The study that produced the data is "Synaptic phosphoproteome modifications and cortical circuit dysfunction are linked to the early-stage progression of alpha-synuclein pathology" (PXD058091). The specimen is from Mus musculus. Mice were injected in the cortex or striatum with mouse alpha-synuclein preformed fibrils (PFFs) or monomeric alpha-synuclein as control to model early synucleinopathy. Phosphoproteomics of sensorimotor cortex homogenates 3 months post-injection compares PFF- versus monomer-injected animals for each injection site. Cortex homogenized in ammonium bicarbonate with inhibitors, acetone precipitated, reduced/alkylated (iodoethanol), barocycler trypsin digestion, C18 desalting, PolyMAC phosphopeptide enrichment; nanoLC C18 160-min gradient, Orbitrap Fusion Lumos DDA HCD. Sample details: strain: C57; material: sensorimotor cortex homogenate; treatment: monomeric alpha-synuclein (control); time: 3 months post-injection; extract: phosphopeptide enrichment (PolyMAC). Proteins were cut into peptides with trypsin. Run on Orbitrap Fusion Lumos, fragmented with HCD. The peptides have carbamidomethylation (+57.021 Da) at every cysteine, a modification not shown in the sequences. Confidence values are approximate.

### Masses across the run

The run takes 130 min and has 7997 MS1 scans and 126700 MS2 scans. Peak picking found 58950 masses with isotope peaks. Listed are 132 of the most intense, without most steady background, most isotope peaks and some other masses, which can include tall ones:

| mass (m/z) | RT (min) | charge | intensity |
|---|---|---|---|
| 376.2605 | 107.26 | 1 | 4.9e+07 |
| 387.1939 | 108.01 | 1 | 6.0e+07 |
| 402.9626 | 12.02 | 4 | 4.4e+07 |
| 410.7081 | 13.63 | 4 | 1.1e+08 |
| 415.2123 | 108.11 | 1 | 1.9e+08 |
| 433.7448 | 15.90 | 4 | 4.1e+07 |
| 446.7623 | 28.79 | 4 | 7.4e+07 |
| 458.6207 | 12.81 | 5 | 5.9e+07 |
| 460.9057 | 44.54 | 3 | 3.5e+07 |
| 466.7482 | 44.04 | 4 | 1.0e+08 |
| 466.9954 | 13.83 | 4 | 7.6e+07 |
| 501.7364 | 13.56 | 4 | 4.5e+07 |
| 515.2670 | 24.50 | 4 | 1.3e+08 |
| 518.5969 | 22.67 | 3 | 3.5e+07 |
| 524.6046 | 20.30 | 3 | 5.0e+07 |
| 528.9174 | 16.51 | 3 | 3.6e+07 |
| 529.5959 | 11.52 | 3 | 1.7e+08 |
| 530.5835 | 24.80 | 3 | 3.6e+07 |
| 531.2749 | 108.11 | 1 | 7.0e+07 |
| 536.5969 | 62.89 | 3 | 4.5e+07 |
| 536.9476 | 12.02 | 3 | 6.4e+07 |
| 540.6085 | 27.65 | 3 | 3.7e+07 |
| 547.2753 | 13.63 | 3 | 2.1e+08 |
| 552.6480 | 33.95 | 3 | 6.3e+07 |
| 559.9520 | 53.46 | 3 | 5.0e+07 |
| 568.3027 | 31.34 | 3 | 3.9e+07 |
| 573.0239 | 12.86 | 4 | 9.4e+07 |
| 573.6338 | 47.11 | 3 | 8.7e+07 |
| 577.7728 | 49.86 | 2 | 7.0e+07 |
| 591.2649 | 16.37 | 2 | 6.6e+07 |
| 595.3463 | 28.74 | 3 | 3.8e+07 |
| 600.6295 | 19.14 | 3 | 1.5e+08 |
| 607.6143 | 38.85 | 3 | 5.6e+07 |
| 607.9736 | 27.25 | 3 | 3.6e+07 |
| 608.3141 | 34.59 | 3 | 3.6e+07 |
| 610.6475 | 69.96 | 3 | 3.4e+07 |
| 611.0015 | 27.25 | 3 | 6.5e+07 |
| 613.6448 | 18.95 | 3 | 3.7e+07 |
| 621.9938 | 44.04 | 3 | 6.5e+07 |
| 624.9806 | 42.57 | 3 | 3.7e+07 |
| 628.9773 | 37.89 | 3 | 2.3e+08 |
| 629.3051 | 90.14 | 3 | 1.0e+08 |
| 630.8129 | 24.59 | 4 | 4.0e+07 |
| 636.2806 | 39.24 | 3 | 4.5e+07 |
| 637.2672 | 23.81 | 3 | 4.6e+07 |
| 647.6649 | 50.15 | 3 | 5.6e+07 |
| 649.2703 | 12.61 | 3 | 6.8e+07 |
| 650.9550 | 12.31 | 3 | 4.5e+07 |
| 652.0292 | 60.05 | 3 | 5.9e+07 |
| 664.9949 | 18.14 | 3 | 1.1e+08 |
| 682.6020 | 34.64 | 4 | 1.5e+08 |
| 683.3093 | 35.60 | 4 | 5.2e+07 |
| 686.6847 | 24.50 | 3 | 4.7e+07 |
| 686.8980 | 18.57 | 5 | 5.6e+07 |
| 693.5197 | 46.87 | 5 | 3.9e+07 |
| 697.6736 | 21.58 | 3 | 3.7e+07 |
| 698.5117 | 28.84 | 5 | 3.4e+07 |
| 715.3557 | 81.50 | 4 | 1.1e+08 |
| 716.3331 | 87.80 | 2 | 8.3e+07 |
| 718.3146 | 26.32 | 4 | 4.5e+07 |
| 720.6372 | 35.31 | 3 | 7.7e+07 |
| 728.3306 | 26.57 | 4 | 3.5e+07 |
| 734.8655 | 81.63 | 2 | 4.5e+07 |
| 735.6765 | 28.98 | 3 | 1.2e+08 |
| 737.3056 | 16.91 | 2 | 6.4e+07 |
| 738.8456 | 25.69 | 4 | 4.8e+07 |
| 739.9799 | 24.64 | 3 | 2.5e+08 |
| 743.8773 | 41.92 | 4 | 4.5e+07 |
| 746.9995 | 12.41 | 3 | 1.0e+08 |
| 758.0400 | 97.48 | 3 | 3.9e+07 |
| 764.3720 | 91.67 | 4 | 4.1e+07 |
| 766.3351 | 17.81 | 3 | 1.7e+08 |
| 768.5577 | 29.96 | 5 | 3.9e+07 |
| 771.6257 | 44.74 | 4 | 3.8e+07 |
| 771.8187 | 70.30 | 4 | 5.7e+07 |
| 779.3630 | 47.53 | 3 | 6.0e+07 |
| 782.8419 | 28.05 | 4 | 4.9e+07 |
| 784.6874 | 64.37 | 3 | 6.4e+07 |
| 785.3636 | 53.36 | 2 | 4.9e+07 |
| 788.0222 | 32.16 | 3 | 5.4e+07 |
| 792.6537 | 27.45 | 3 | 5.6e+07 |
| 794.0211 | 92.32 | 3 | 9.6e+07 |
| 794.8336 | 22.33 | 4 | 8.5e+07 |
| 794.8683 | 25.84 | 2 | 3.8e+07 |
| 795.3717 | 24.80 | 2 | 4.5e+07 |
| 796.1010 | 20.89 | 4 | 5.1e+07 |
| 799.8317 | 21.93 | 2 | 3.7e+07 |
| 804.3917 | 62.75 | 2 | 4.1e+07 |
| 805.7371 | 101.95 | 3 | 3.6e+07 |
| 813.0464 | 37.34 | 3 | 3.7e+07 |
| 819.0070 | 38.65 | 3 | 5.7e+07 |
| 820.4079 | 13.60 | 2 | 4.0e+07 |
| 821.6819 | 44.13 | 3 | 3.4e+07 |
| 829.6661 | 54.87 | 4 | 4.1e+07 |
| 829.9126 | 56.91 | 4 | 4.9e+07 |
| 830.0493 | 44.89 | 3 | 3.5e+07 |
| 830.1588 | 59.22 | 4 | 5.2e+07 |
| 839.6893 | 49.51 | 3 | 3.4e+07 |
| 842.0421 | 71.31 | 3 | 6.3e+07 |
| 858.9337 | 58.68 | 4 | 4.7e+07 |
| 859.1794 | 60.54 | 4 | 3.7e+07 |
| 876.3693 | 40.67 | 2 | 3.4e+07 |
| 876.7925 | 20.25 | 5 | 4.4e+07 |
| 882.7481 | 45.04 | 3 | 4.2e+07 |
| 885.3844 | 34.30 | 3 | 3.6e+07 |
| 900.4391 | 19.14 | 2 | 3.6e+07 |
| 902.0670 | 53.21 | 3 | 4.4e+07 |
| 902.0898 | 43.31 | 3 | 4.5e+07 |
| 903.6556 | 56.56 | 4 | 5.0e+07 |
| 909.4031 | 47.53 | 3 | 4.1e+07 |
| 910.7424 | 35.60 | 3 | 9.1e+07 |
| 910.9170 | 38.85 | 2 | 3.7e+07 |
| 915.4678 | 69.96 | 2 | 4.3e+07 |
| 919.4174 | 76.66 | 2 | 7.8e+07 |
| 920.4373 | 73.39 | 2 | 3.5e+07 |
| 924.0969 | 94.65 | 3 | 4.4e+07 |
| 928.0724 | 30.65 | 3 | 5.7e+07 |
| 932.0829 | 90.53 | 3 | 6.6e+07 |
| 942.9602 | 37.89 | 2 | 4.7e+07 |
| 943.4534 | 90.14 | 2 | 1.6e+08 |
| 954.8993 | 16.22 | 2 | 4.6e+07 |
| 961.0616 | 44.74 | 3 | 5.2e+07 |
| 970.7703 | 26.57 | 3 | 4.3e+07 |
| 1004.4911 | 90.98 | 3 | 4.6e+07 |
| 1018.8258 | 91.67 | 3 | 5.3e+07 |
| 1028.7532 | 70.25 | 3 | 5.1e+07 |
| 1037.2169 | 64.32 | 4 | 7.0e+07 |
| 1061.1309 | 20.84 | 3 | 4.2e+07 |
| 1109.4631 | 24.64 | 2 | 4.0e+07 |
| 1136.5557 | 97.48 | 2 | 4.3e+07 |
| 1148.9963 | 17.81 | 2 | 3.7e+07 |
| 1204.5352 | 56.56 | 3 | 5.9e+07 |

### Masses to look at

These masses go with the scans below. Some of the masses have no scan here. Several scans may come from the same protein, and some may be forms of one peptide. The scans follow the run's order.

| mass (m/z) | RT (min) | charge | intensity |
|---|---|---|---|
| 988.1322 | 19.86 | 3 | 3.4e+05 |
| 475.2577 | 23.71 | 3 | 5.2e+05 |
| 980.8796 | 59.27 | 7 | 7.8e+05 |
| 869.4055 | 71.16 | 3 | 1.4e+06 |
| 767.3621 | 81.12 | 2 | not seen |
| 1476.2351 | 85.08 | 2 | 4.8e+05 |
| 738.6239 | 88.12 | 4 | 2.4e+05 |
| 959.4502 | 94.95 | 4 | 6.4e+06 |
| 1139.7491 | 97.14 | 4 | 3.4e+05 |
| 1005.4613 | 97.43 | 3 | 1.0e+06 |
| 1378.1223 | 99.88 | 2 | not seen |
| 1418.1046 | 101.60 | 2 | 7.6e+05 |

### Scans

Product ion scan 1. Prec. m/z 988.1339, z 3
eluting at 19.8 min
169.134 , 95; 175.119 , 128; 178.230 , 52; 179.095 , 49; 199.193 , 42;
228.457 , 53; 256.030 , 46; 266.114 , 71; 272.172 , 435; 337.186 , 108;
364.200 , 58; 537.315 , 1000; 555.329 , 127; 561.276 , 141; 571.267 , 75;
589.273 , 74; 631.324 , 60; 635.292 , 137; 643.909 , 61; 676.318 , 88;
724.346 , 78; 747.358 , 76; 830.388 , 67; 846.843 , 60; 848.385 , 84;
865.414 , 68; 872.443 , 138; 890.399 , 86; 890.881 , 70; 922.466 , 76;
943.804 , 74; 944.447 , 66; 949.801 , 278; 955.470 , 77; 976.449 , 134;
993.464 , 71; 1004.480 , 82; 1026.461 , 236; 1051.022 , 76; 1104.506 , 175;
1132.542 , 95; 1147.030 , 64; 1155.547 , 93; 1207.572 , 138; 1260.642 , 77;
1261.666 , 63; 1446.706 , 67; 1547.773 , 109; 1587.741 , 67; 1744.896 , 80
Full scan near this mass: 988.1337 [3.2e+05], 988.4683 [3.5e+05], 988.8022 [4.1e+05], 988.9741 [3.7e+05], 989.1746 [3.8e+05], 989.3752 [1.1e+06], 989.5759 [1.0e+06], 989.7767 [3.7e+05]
Ions assigned:
175.119 → y1
266.114 → b3-NH3
272.172 → y2
364.200 → b4-H2O
537.315 → y5-H3PO4
561.276 → b11++
589.273 → b6-NH3
635.292 → y5
848.385 → b9-NH3
865.414 → b9
872.443 → y16-H3PO4++
955.470 → precursor-H3PO4+++
976.449 → b10-NH3
993.464 → b10
1004.480 → y9-H3PO4
1051.022 → y19-H3PO4++
1104.506 → b11-NH3
1132.542 → y10-H3PO4
1155.547 → b22-H2O++
1260.642 → y11-H3PO4
1446.706 → y13-H3PO4
1547.773 → y14-H3PO4
1587.741 → b16-NH3
Rank 1: QGPVSHSATQQPVTADKQQSHDPVS(+79.97)PR - 0.90
From: WW domain-containing adapter protein with coiled-coil (Wac, Q924H7)

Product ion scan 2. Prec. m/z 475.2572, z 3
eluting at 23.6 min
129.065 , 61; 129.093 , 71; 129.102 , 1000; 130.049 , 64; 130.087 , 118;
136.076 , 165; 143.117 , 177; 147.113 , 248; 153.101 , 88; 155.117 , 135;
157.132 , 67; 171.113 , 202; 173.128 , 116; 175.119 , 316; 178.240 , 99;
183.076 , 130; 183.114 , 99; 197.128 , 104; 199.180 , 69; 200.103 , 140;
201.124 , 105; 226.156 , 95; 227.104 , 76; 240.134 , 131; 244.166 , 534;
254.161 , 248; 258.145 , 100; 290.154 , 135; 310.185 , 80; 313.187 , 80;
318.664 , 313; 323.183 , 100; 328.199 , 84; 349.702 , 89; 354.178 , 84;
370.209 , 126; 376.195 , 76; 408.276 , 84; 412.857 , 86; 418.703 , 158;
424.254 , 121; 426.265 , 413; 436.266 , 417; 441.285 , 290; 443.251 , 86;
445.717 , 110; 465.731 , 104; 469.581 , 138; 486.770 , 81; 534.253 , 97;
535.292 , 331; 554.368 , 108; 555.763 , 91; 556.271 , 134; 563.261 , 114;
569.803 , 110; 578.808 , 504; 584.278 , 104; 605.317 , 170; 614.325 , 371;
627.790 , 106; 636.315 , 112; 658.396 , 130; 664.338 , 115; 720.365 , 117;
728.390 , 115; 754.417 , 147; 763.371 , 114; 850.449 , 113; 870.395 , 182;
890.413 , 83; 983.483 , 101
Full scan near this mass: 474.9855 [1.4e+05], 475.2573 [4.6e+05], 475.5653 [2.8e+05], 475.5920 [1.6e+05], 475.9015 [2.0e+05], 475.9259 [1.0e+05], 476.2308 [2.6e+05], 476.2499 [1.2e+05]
Ions assigned:
129.102 → y1-H2O
130.087 → y1-NH3
147.113 → y1
183.114 → b2-NH3
226.156 → y2-H2O
244.166 → y2
310.185 → b3-H2O
313.187 → y3-H3PO4
328.199 → b3
424.254 → b4-NH3
441.285 → b4
443.251 → y8-H3PO4++
469.581 → precursor-NH3+++
554.368 → b5
870.395 → y7
983.483 → y8
Rank 1: KAQIITEKTS(+79.97)PK - 0.90
From: Reticulon-4 (Rtn4, Q99P72)

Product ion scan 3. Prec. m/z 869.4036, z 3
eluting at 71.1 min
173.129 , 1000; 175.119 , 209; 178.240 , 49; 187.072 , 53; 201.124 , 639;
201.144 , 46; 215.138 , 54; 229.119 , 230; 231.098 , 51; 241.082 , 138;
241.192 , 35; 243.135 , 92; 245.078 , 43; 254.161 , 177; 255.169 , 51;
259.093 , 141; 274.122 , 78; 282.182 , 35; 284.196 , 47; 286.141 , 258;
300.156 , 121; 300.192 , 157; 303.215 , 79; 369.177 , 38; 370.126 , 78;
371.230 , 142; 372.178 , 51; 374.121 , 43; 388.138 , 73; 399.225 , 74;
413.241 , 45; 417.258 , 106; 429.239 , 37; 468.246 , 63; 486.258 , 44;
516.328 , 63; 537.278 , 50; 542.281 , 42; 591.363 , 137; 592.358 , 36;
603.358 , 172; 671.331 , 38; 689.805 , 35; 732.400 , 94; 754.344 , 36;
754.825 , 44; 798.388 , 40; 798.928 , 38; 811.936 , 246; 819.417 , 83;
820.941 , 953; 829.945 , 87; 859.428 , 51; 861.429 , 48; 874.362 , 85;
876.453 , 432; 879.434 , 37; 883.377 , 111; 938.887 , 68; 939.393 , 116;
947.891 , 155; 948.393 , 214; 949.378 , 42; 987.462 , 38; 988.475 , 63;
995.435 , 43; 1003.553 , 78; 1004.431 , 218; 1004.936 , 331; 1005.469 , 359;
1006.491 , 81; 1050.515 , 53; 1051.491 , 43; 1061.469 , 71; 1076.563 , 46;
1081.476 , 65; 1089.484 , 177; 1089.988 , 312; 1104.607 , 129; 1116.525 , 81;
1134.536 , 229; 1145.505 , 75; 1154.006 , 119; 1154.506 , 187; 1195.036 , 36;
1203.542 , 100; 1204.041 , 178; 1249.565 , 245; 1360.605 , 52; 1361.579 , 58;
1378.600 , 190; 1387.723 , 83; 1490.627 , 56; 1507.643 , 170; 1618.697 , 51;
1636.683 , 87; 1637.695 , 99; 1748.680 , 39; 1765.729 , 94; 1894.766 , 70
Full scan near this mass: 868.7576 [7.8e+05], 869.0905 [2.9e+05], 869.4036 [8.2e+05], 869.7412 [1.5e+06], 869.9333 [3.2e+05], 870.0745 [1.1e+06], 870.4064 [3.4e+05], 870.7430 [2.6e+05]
Ions assigned:
173.129 → a2
175.119 → y1
187.072 → internal EG
201.124 → b2
215.138 → internal IE-CO
229.119 → internal VE
231.098 → internal EE-CO
241.082 → internal EE-H2O
243.135 → internal IE
245.078 → internal ED
259.093 → internal EE
282.182 → b3-H2O
284.196 → internal GII
286.141 → internal VEG
300.156 → internal EGI
300.192 → b3
303.215 → y2
372.178 → internal IEE
374.121 → internal EED
399.225 → internal IVEG
413.241 → internal EGII
417.258 → y3
429.239 → b4
468.246 → b5-H2O
486.258 → b5
516.328 → y4
603.358 → y5
689.805 → y12++
732.400 → y6
819.417 → y7
859.428 → y8-NH3
874.362 → y15-H2O++
876.453 → y8
883.377 → y15++
938.887 → y16-H2O++
939.393 → y16-NH3++
947.891 → y16++
948.393 → y16++ 13C
988.475 → y9-NH3
995.435 → y17-H2O++
1004.431 → y17++
1004.936 → y17++ 13C
1089.484 → y19++
1089.988 → y19++ 13C
1116.525 → y10-H2O
1134.536 → y10
1145.505 → y20-NH3++
1154.006 → y20++
1154.506 → y20++ 13C
1195.036 → y21-NH3++
1203.542 → y21++
1204.041 → y21++ 13C
1249.565 → y11
1360.605 → y12-H2O
1361.579 → y12-NH3
1378.600 → y12
1490.627 → y13-NH3
1507.643 → y13
1618.697 → y14-H2O
1636.683 → y14
1637.695 → y14 13C
1748.680 → y15-NH3
1765.729 → y15
1894.766 → y16
Rank 1: SIVEGIIEEEEEDEEGSESVNKR - 0.99
From: Protein phosphatase methylesterase 1 (Ppme1, Q8BVQ5)

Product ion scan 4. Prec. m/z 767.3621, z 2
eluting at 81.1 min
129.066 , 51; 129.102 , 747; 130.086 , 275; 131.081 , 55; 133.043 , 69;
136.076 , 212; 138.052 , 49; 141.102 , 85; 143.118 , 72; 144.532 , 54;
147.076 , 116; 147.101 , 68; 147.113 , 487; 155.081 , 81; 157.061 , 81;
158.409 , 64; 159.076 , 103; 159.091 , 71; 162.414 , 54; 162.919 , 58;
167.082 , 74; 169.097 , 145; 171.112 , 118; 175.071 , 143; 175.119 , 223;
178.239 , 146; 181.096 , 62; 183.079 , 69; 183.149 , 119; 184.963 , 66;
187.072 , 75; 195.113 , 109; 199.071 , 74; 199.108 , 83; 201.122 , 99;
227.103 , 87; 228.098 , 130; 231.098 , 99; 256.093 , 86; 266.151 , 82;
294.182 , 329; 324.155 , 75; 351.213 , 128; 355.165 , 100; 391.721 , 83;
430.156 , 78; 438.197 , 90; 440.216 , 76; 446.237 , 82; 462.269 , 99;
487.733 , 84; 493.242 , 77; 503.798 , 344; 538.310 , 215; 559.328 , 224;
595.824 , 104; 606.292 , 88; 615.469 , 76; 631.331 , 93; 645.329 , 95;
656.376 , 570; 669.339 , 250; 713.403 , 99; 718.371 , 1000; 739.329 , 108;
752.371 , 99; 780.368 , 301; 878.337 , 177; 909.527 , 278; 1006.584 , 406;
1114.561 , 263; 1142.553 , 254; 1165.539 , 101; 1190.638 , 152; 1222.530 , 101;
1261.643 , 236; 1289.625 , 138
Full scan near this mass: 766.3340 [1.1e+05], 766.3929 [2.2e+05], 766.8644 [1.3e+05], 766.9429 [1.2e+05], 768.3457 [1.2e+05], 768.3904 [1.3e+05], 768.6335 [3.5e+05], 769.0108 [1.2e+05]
Ions assigned:
129.102 → y1-H2O
130.086 → y1-NH3
131.081 → internal SA-CO
141.102 → internal PA-CO
147.076 → a2
147.113 → y1
157.061 → b2-H2O
159.076 → internal SA
169.097 → internal PA
175.071 → b2
187.072 → internal AD
195.113 → internal PP
228.098 → b3-H2O
266.151 → internal PPA
294.182 → y2
351.213 → internal PPR
430.156 → b5-H3PO4
462.269 → y4
487.733 → b10-H3PO4++
503.798 → y9++
538.310 → y10-H3PO4++
559.328 → y5
595.824 → y11-H3PO4++
631.331 → y12-H3PO4++
656.376 → y6
718.371 → precursor-H3PO4++
780.368 → b8-H3PO4
878.337 → b8
909.527 → y8
1006.584 → y9
1142.553 → b12-H3PO4
1190.638 → y11-H3PO4
1222.530 → b12-H2O
1289.625 → b13-H3PO4
Rank 1: SSADS(+79.97)PPRPPPAFK - 0.99
From: Reticulon-4 (Rtn4, Q99P72)

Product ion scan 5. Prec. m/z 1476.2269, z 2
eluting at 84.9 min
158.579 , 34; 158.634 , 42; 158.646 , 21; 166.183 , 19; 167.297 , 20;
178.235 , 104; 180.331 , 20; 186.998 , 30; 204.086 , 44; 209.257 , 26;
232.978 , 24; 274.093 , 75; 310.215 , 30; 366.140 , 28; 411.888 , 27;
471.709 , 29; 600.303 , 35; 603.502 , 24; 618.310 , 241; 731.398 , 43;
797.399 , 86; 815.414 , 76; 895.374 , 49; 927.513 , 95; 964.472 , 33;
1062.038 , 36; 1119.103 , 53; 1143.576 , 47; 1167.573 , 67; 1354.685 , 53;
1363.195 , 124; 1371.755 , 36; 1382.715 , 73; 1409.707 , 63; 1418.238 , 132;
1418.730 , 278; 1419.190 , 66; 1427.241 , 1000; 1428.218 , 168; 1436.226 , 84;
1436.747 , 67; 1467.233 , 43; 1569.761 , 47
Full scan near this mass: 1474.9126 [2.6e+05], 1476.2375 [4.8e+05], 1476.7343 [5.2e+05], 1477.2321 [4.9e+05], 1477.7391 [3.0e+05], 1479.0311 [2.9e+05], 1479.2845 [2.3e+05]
Ions assigned:
600.303 → y6-H2O
618.310 → y6
731.398 → y7
797.399 → b8-H3PO4
895.374 → b8
927.513 → y9
1062.038 → b21-H3PO4++
1143.576 → y11
1167.573 → b22++
1382.715 → y14
1427.241 → precursor-H3PO4++
1467.233 → precursor-H2O++
1569.761 → b14
Rank 1: RRGS(+79.97)GSVDETLFALPAASEPVIPSSAEK - 0.30; RRGSGS(+79.97)VDETLFALPAASEPVIPSSAEK - 0.30
From: Reticulon-4 (Rtn4, Q99P72), if the peptide is right

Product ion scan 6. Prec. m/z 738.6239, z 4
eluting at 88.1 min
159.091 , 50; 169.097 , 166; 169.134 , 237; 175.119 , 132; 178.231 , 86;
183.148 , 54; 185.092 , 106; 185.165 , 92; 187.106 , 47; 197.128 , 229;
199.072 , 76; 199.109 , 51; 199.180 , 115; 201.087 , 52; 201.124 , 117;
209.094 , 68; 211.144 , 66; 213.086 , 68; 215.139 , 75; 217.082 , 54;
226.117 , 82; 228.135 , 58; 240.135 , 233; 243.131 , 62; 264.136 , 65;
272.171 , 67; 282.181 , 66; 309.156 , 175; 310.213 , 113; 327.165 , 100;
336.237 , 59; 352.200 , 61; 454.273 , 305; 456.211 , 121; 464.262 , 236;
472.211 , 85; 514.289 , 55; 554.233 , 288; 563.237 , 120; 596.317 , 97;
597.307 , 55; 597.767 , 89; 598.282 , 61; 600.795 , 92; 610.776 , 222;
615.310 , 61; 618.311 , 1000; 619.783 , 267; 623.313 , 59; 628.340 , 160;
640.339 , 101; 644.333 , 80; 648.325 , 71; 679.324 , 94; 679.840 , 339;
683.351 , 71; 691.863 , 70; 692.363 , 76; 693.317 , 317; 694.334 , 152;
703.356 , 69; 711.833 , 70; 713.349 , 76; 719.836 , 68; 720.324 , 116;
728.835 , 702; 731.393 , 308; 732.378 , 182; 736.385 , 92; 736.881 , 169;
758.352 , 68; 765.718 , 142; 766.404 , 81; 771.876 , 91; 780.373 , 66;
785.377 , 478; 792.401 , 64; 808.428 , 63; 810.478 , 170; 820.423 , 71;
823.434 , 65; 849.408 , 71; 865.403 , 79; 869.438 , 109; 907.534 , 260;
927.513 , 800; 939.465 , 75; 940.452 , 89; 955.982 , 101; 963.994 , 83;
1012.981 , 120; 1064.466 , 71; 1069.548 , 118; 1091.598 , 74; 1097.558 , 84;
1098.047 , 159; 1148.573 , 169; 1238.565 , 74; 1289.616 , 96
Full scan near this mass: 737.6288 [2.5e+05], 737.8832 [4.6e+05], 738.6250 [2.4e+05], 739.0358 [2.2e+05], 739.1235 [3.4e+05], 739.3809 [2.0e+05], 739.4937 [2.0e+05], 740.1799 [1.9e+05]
Ions assigned:
169.097 → internal PA
169.134 → internal PV-CO
183.148 → internal LP-CO
185.092 → internal PS
197.128 → internal PV
199.072 → internal SE-H2O
201.087 → internal AE
211.144 → internal LP
215.139 → internal TL
217.082 → internal SE
240.135 → internal PAA
282.181 → internal ALP
310.213 → internal PVI
327.165 → internal PAAS
456.211 → internal PAASE
464.262 → y9++
514.289 → b5
554.233 → b10-H2O++
563.237 → b10++
610.776 → b11-H2O++
618.311 → y6
619.783 → b11++
644.333 → b12-H3PO4++
679.840 → b13-H3PO4++
683.351 → y14-NH3++
691.863 → y14++
692.363 → y14++ 13C
693.317 → b12++
719.836 → b13-H2O++
720.324 → b13-NH3++
728.835 → b13++
731.393 → y7
736.385 → b14-H3PO4++
785.377 → b14++
927.513 → y9
963.994 → b19-H3PO4++
1012.981 → b19++
1238.565 → b11
Rank 1: RRGSGS(+79.97)VDETLFALPAASEPVIPSSAEK - 0.40; RRGSGSVDET(+79.97)LFALPAASEPVIPSSAEK - 0.30; RRGS(+79.97)GSVDETLFALPAASEPVIPSSAEK - 0.15
From: Reticulon-4 (Rtn4, Q99P72)

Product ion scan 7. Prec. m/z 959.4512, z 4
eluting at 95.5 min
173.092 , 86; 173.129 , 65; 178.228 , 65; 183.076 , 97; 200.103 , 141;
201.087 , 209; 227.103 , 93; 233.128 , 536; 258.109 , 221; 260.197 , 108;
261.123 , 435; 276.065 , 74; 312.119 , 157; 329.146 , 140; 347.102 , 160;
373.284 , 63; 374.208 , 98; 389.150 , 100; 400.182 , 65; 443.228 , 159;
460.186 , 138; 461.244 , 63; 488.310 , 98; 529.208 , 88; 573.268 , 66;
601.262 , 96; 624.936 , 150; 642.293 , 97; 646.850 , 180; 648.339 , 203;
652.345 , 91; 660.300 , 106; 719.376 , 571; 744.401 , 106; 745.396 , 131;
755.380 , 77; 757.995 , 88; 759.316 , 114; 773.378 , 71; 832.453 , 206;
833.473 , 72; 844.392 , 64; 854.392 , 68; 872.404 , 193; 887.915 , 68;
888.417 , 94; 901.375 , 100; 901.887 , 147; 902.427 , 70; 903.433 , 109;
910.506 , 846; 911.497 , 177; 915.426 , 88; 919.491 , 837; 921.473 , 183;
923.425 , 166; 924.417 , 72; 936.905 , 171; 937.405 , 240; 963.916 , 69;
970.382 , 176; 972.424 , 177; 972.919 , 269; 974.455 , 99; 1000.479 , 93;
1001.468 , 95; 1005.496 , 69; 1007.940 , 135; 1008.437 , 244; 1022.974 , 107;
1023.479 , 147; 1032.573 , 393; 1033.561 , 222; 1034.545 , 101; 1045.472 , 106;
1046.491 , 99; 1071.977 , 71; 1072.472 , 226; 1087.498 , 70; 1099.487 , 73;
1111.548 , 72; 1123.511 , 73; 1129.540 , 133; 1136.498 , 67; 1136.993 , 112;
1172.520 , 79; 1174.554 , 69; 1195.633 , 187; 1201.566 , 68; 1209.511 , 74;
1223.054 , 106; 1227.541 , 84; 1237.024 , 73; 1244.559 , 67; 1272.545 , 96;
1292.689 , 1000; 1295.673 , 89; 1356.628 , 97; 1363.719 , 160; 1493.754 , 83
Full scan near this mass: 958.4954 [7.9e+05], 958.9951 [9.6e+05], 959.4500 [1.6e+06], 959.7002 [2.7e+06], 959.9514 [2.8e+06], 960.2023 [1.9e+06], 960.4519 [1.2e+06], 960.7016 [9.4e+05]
Ions assigned:
173.092 → internal EA-CO
183.076 → internal EA-H2O
200.103 → internal AQ
201.087 → internal EA
227.103 → internal EP
233.128 → internal PY-CO
258.109 → internal QE
260.197 → y2
261.123 → internal PY
276.065 → internal CD
329.146 → internal AQE
347.102 → internal ACD
373.284 → y3
374.208 → internal PYI
389.150 → internal CDL
400.182 → internal AAQE
460.186 → internal IACD
488.310 → y4
601.262 → b15+++
624.936 → b16+++
646.850 → y11++
648.339 → y5
719.376 → y6
757.995 → b20+++
759.316 → b7-H3PO4
832.453 → y7
872.404 → b8-H3PO4
887.915 → b16-H3PO4++
888.417 → b16-H3PO4++ 13C
901.375 → b15++
919.491 → y8
923.425 → b17-H3PO4++
936.905 → b16++
937.405 → b16++ 13C
963.916 → b17-NH3++
970.382 → b8
972.424 → b17++
972.919 → b17++ 13C
1000.479 → b9-H3PO4
1007.940 → b18++
1008.437 → b18++ 13C
1022.974 → b19-H3PO4++
1023.479 → b19-H3PO4++ 13C
1032.573 → y9
1071.977 → b19++
1087.498 → b20-H3PO4++
1129.540 → b10-H3PO4
1136.498 → b20++
1136.993 → b20++ 13C
1195.633 → y10
1209.511 → b10-H2O
1223.054 → b23-H3PO4++
1227.541 → b22-H2O++
1292.689 → y11
1363.719 → y12
Rank 1: TSDS(+79.97)KEEIKEPESFNAAAQEAEAPYISIACDLIK - 0.45; TS(+79.97)DSKEEIKEPESFNAAAQEAEAPYISIACDLIK - 0.40; T(+79.97)SDSKEEIKEPESFNAAAQEAEAPYISIACDLIK - 0.15
From: Reticulon-4 (Rtn4, Q99P72)

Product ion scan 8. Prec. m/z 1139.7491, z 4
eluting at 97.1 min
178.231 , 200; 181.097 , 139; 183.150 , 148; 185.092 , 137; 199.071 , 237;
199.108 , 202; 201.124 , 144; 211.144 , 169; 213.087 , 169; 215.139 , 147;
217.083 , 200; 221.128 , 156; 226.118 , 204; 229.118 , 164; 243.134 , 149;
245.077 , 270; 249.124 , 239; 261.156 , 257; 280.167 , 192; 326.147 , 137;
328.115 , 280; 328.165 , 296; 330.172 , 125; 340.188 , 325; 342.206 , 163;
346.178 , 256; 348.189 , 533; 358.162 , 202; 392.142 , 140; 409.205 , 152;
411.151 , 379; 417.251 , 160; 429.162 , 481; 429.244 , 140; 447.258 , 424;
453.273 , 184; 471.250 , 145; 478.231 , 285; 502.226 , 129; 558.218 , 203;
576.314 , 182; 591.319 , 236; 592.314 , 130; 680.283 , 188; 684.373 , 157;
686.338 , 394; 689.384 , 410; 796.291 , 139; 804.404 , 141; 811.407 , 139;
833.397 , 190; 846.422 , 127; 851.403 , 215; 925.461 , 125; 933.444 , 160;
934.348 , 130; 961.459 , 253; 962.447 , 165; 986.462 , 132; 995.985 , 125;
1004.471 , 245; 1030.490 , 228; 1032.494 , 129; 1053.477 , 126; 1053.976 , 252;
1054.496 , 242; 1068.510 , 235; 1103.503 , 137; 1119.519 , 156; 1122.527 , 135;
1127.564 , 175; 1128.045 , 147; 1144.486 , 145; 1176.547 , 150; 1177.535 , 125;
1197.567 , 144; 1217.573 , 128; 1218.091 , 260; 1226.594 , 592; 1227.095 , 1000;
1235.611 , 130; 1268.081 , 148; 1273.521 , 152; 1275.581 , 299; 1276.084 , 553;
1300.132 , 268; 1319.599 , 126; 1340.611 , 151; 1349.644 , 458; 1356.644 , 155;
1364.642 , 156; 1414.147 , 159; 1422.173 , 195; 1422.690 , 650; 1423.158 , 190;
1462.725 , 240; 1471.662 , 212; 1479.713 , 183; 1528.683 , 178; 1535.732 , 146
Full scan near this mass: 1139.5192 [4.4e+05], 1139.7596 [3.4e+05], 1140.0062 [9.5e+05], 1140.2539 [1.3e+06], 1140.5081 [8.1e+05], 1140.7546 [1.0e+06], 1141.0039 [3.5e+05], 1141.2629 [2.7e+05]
Ions assigned:
199.071 → b2-H2O
217.083 → b2
261.156 → y2
328.115 → b3-H2O
328.165 → internal FPT-H2O
330.172 → y3-H2O
340.188 → internal PIE
346.178 → internal FPT
348.189 → y3
358.162 → internal IDE
429.162 → b4-H2O
429.244 → y4-H2O
447.258 → y4
453.273 → internal PIEI
689.384 → y6
796.291 → b7
804.404 → y7
925.461 → y16-H3PO4++
1004.471 → y18-H3PO4++
1053.477 → y18++
1053.976 → y18++ 13C
1068.510 → y9
1127.564 → y20-H3PO4++
1176.547 → y20++
1197.567 → y10
1226.594 → y22-H3PO4++
1227.095 → y22-H3PO4++ 13C
1275.581 → y22++
1276.084 → y22++ 13C
1300.132 → y23-H3PO4++
1340.611 → y23-NH3++
1364.642 → y24-H3PO4++
1422.173 → y25-H3PO4++
1422.690 → y12
Rank 1: ESETFSDSS(+79.97)PIEIIDEFPTFVSAKDDS(+79.97)PKEYTDLEVSNK - 0.50; ESETFSDS(+79.97)SPIEIIDEFPTFVSAKDDS(+79.97)PKEYTDLEVSNK - 0.10; ESETFSDSS(+79.97)PIEIIDEFPTFVS(+79.97)AKDDSPKEYTDLEVSNK - 0.10; ESETFS(+79.97)DSSPIEIIDEFPTFVSAKDDS(+79.97)PKEYTDLEVSNK - 0.05
From: Reticulon-4 (Rtn4, Q99P72), if the peptide is right

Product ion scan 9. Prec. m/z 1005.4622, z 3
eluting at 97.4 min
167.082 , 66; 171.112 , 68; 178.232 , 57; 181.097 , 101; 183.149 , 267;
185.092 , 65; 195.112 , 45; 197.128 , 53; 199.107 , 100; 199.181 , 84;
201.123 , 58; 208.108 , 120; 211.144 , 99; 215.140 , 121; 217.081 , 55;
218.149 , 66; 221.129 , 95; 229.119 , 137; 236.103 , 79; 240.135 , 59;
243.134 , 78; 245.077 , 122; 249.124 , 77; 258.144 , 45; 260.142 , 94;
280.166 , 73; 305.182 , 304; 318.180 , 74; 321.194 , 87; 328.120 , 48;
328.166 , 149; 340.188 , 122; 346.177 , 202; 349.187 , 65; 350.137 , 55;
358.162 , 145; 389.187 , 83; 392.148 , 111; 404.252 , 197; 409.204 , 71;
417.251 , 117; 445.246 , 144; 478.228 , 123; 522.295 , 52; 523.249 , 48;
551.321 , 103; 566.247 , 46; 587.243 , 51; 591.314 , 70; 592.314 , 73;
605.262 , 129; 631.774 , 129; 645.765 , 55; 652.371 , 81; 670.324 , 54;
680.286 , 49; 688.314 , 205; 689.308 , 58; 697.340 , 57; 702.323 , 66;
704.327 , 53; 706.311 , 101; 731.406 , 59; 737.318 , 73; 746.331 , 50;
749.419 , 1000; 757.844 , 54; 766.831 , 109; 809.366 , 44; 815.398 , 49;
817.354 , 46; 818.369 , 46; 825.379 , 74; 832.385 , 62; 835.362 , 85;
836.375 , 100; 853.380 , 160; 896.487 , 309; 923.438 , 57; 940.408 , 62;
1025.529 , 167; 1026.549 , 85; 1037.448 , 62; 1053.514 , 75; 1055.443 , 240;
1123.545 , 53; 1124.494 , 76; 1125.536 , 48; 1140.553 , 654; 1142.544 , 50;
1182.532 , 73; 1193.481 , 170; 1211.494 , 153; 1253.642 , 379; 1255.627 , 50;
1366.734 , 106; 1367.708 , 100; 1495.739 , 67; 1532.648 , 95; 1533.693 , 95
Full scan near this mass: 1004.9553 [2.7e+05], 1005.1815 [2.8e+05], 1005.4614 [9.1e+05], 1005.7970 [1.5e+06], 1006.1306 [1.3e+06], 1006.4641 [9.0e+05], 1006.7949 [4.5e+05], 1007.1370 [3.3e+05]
Ions assigned:
171.112 → internal PT-CO
181.097 → internal PT-H2O
183.149 → internal PI-CO
199.107 → internal PT
201.123 → y2-NH3
211.144 → internal PI
215.140 → internal IE-CO
217.081 → internal ES
218.149 → y2
221.129 → internal TF-CO
229.119 → internal ID
240.135 → internal KE-H2O
243.134 → internal IE
245.077 → internal DE
249.124 → internal TF
258.144 → internal KE
260.142 → b2
305.182 → y3
328.166 → internal FPT-H2O
340.188 → internal PIE
346.177 → internal FPT
350.137 → internal FSD
358.162 → internal IDE
389.187 → b3
392.148 → internal DEF
404.252 → y4
445.246 → internal PTFV
551.321 → y5
587.243 → b5-H2O
605.262 → b5
652.371 → y6
706.311 → b6
731.406 → y7-H2O
749.419 → y7
825.379 → a7
832.385 → b15-H3PO4++
835.362 → b7-H2O
853.380 → b7
896.487 → y8
940.408 → b8
1025.529 → y9
1055.443 → b9
1123.545 → y10-NH3
1124.494 → b19-H2O++
1140.553 → y10
1211.494 → b11-H3PO4
1253.642 → y11
1366.734 → y12
Rank 1: MKESETFSDSS(+79.97)PIEIIDEFPTFVSAK - 0.75; MKESETFSDS(+79.97)SPIEIIDEFPTFVSAK - 0.20
From: Reticulon-4 (Rtn4, Q99P72)

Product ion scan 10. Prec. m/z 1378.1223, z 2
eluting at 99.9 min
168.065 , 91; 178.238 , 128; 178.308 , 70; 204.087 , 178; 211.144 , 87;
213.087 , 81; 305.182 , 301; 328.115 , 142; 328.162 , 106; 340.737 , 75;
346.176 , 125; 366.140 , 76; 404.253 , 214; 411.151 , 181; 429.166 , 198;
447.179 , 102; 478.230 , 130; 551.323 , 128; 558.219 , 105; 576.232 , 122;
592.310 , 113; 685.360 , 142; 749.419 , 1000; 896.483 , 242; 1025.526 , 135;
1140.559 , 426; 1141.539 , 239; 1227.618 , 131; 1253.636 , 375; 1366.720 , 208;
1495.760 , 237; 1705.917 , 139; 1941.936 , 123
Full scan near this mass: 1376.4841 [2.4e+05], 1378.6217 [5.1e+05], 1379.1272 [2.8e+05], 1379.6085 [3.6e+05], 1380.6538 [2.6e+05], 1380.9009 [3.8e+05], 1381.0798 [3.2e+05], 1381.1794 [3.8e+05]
Ions assigned:
211.144 → internal PI
305.182 → y3
328.115 → b3-H2O
346.176 → internal FPT
404.253 → y4
429.166 → b4-H2O
447.179 → b4
551.323 → y5
576.232 → b5-H2O
749.419 → y7
896.483 → y8
1025.526 → y9
1140.559 → y10
1253.636 → y11
1366.720 → y12
1495.760 → y13
1705.917 → y15
1941.936 → y17-H2O
Rank 1: ESETFSDSS(+79.97)PIEIIDEFPTFVSAK - 0.65; ESETFSDS(+79.97)SPIEIIDEFPTFVSAK - 0.15; ESETFS(+79.97)DSSPIEIIDEFPTFVSAK - 0.10
From: Reticulon-4 (Rtn4, Q99P72)

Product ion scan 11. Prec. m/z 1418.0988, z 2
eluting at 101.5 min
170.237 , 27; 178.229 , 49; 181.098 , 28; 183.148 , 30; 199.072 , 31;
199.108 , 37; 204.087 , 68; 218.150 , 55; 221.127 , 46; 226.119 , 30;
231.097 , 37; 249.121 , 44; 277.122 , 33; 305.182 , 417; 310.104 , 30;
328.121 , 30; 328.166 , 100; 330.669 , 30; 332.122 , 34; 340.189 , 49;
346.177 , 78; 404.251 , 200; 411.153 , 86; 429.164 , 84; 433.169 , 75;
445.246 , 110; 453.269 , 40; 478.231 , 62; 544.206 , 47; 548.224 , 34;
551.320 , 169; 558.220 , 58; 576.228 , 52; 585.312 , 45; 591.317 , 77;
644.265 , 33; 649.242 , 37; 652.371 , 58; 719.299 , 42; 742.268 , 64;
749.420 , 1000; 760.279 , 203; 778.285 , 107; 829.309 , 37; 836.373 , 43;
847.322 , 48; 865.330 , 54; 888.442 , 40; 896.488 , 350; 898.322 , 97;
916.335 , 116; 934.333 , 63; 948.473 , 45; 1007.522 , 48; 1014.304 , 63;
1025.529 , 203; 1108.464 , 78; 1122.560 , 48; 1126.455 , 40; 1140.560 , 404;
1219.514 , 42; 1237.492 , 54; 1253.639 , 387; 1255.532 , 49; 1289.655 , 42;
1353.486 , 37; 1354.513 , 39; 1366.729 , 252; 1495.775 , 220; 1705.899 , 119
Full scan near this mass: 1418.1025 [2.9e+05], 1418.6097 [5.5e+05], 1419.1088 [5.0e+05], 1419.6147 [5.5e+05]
Ions assigned:
181.098 → internal PT-H2O
199.072 → b2-H2O
199.108 → internal PT
218.150 → y2
221.127 → internal TF-CO
231.097 → internal ET
249.121 → internal TF
305.182 → y3
328.166 → internal FPT-H2O
340.189 → internal PIE
346.177 → internal FPT
404.251 → y4
429.164 → b4-H2O
445.246 → internal PTFV
453.269 → internal PIEI
551.320 → y5
576.228 → b5-H2O
652.371 → y6
749.420 → y7
778.285 → b7-H2O
865.330 → b8-H3PO4
896.488 → y8
1007.522 → y9-H2O
1025.529 → y9
1140.560 → y10
1253.639 → y11
1366.729 → y12
1495.775 → y13
1705.899 → y15
Rank 1: ESETFSDS(+79.97)S(+79.97)PIEIIDEFPTFVSAK - 0.30; ESETFS(+79.97)DSS(+79.97)PIEIIDEFPTFVSAK - 0.25; ESET(+79.97)FSDSS(+79.97)PIEIIDEFPTFVSAK - 0.20; ES(+79.97)ETFSDSS(+79.97)PIEIIDEFPTFVSAK - 0.20
From: Reticulon-4 (Rtn4, Q99P72)

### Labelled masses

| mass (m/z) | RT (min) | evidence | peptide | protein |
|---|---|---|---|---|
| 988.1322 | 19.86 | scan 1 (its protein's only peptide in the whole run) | QGPVSHSATQQPVTADKQQSHDPVS(+79.97)PR | Wac (rests on one peptide) |
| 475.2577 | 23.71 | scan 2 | KAQIITEKTS(+79.97)PK | Rtn4 |
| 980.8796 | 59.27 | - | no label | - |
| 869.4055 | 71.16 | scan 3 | SIVEGIIEEEEEDEEGSESVNKR | Ppme1 |
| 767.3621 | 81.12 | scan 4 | SSADS(+79.97)PPRPPPAFK | Rtn4 |
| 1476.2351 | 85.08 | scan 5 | RRGS(+79.97)GSVDETLFALPAASEPVIPSSAEK (only a guess) | Rtn4, if the peptide is right |
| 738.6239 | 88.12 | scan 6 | RRGSGS(+79.97)VDETLFALPAASEPVIPSSAEK (site uncertain) | Rtn4 |
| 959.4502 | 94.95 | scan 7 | TSDS(+79.97)KEEIKEPESFNAAAQEAEAPYISIACDLIK (site uncertain) | Rtn4 |
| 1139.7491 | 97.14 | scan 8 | ESETFSDSS(+79.97)PIEIIDEFPTFVSAKDDS(+79.97)PKEYTDLEVSNK (uncertain) | Rtn4, if the peptide is right |
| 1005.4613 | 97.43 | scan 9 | MKESETFSDSS(+79.97)PIEIIDEFPTFVSAK (site uncertain) | Rtn4 |
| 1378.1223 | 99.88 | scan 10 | ESETFSDSS(+79.97)PIEIIDEFPTFVSAK (site uncertain) | Rtn4 |
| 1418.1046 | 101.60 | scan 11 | ESETFSDS(+79.97)S(+79.97)PIEIIDEFPTFVSAK (site uncertain) | Rtn4 |

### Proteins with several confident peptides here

- Scans 2, 4, 6, 7, 9, 10 and 11: 6 peptides of Reticulon-4 (Rtn4, Q99P72). These scans cover residues 12-25, 162-189, 480-491, 648-681 and 829-854 of its 1162 residues. Scans 5 and 8 may belong here too.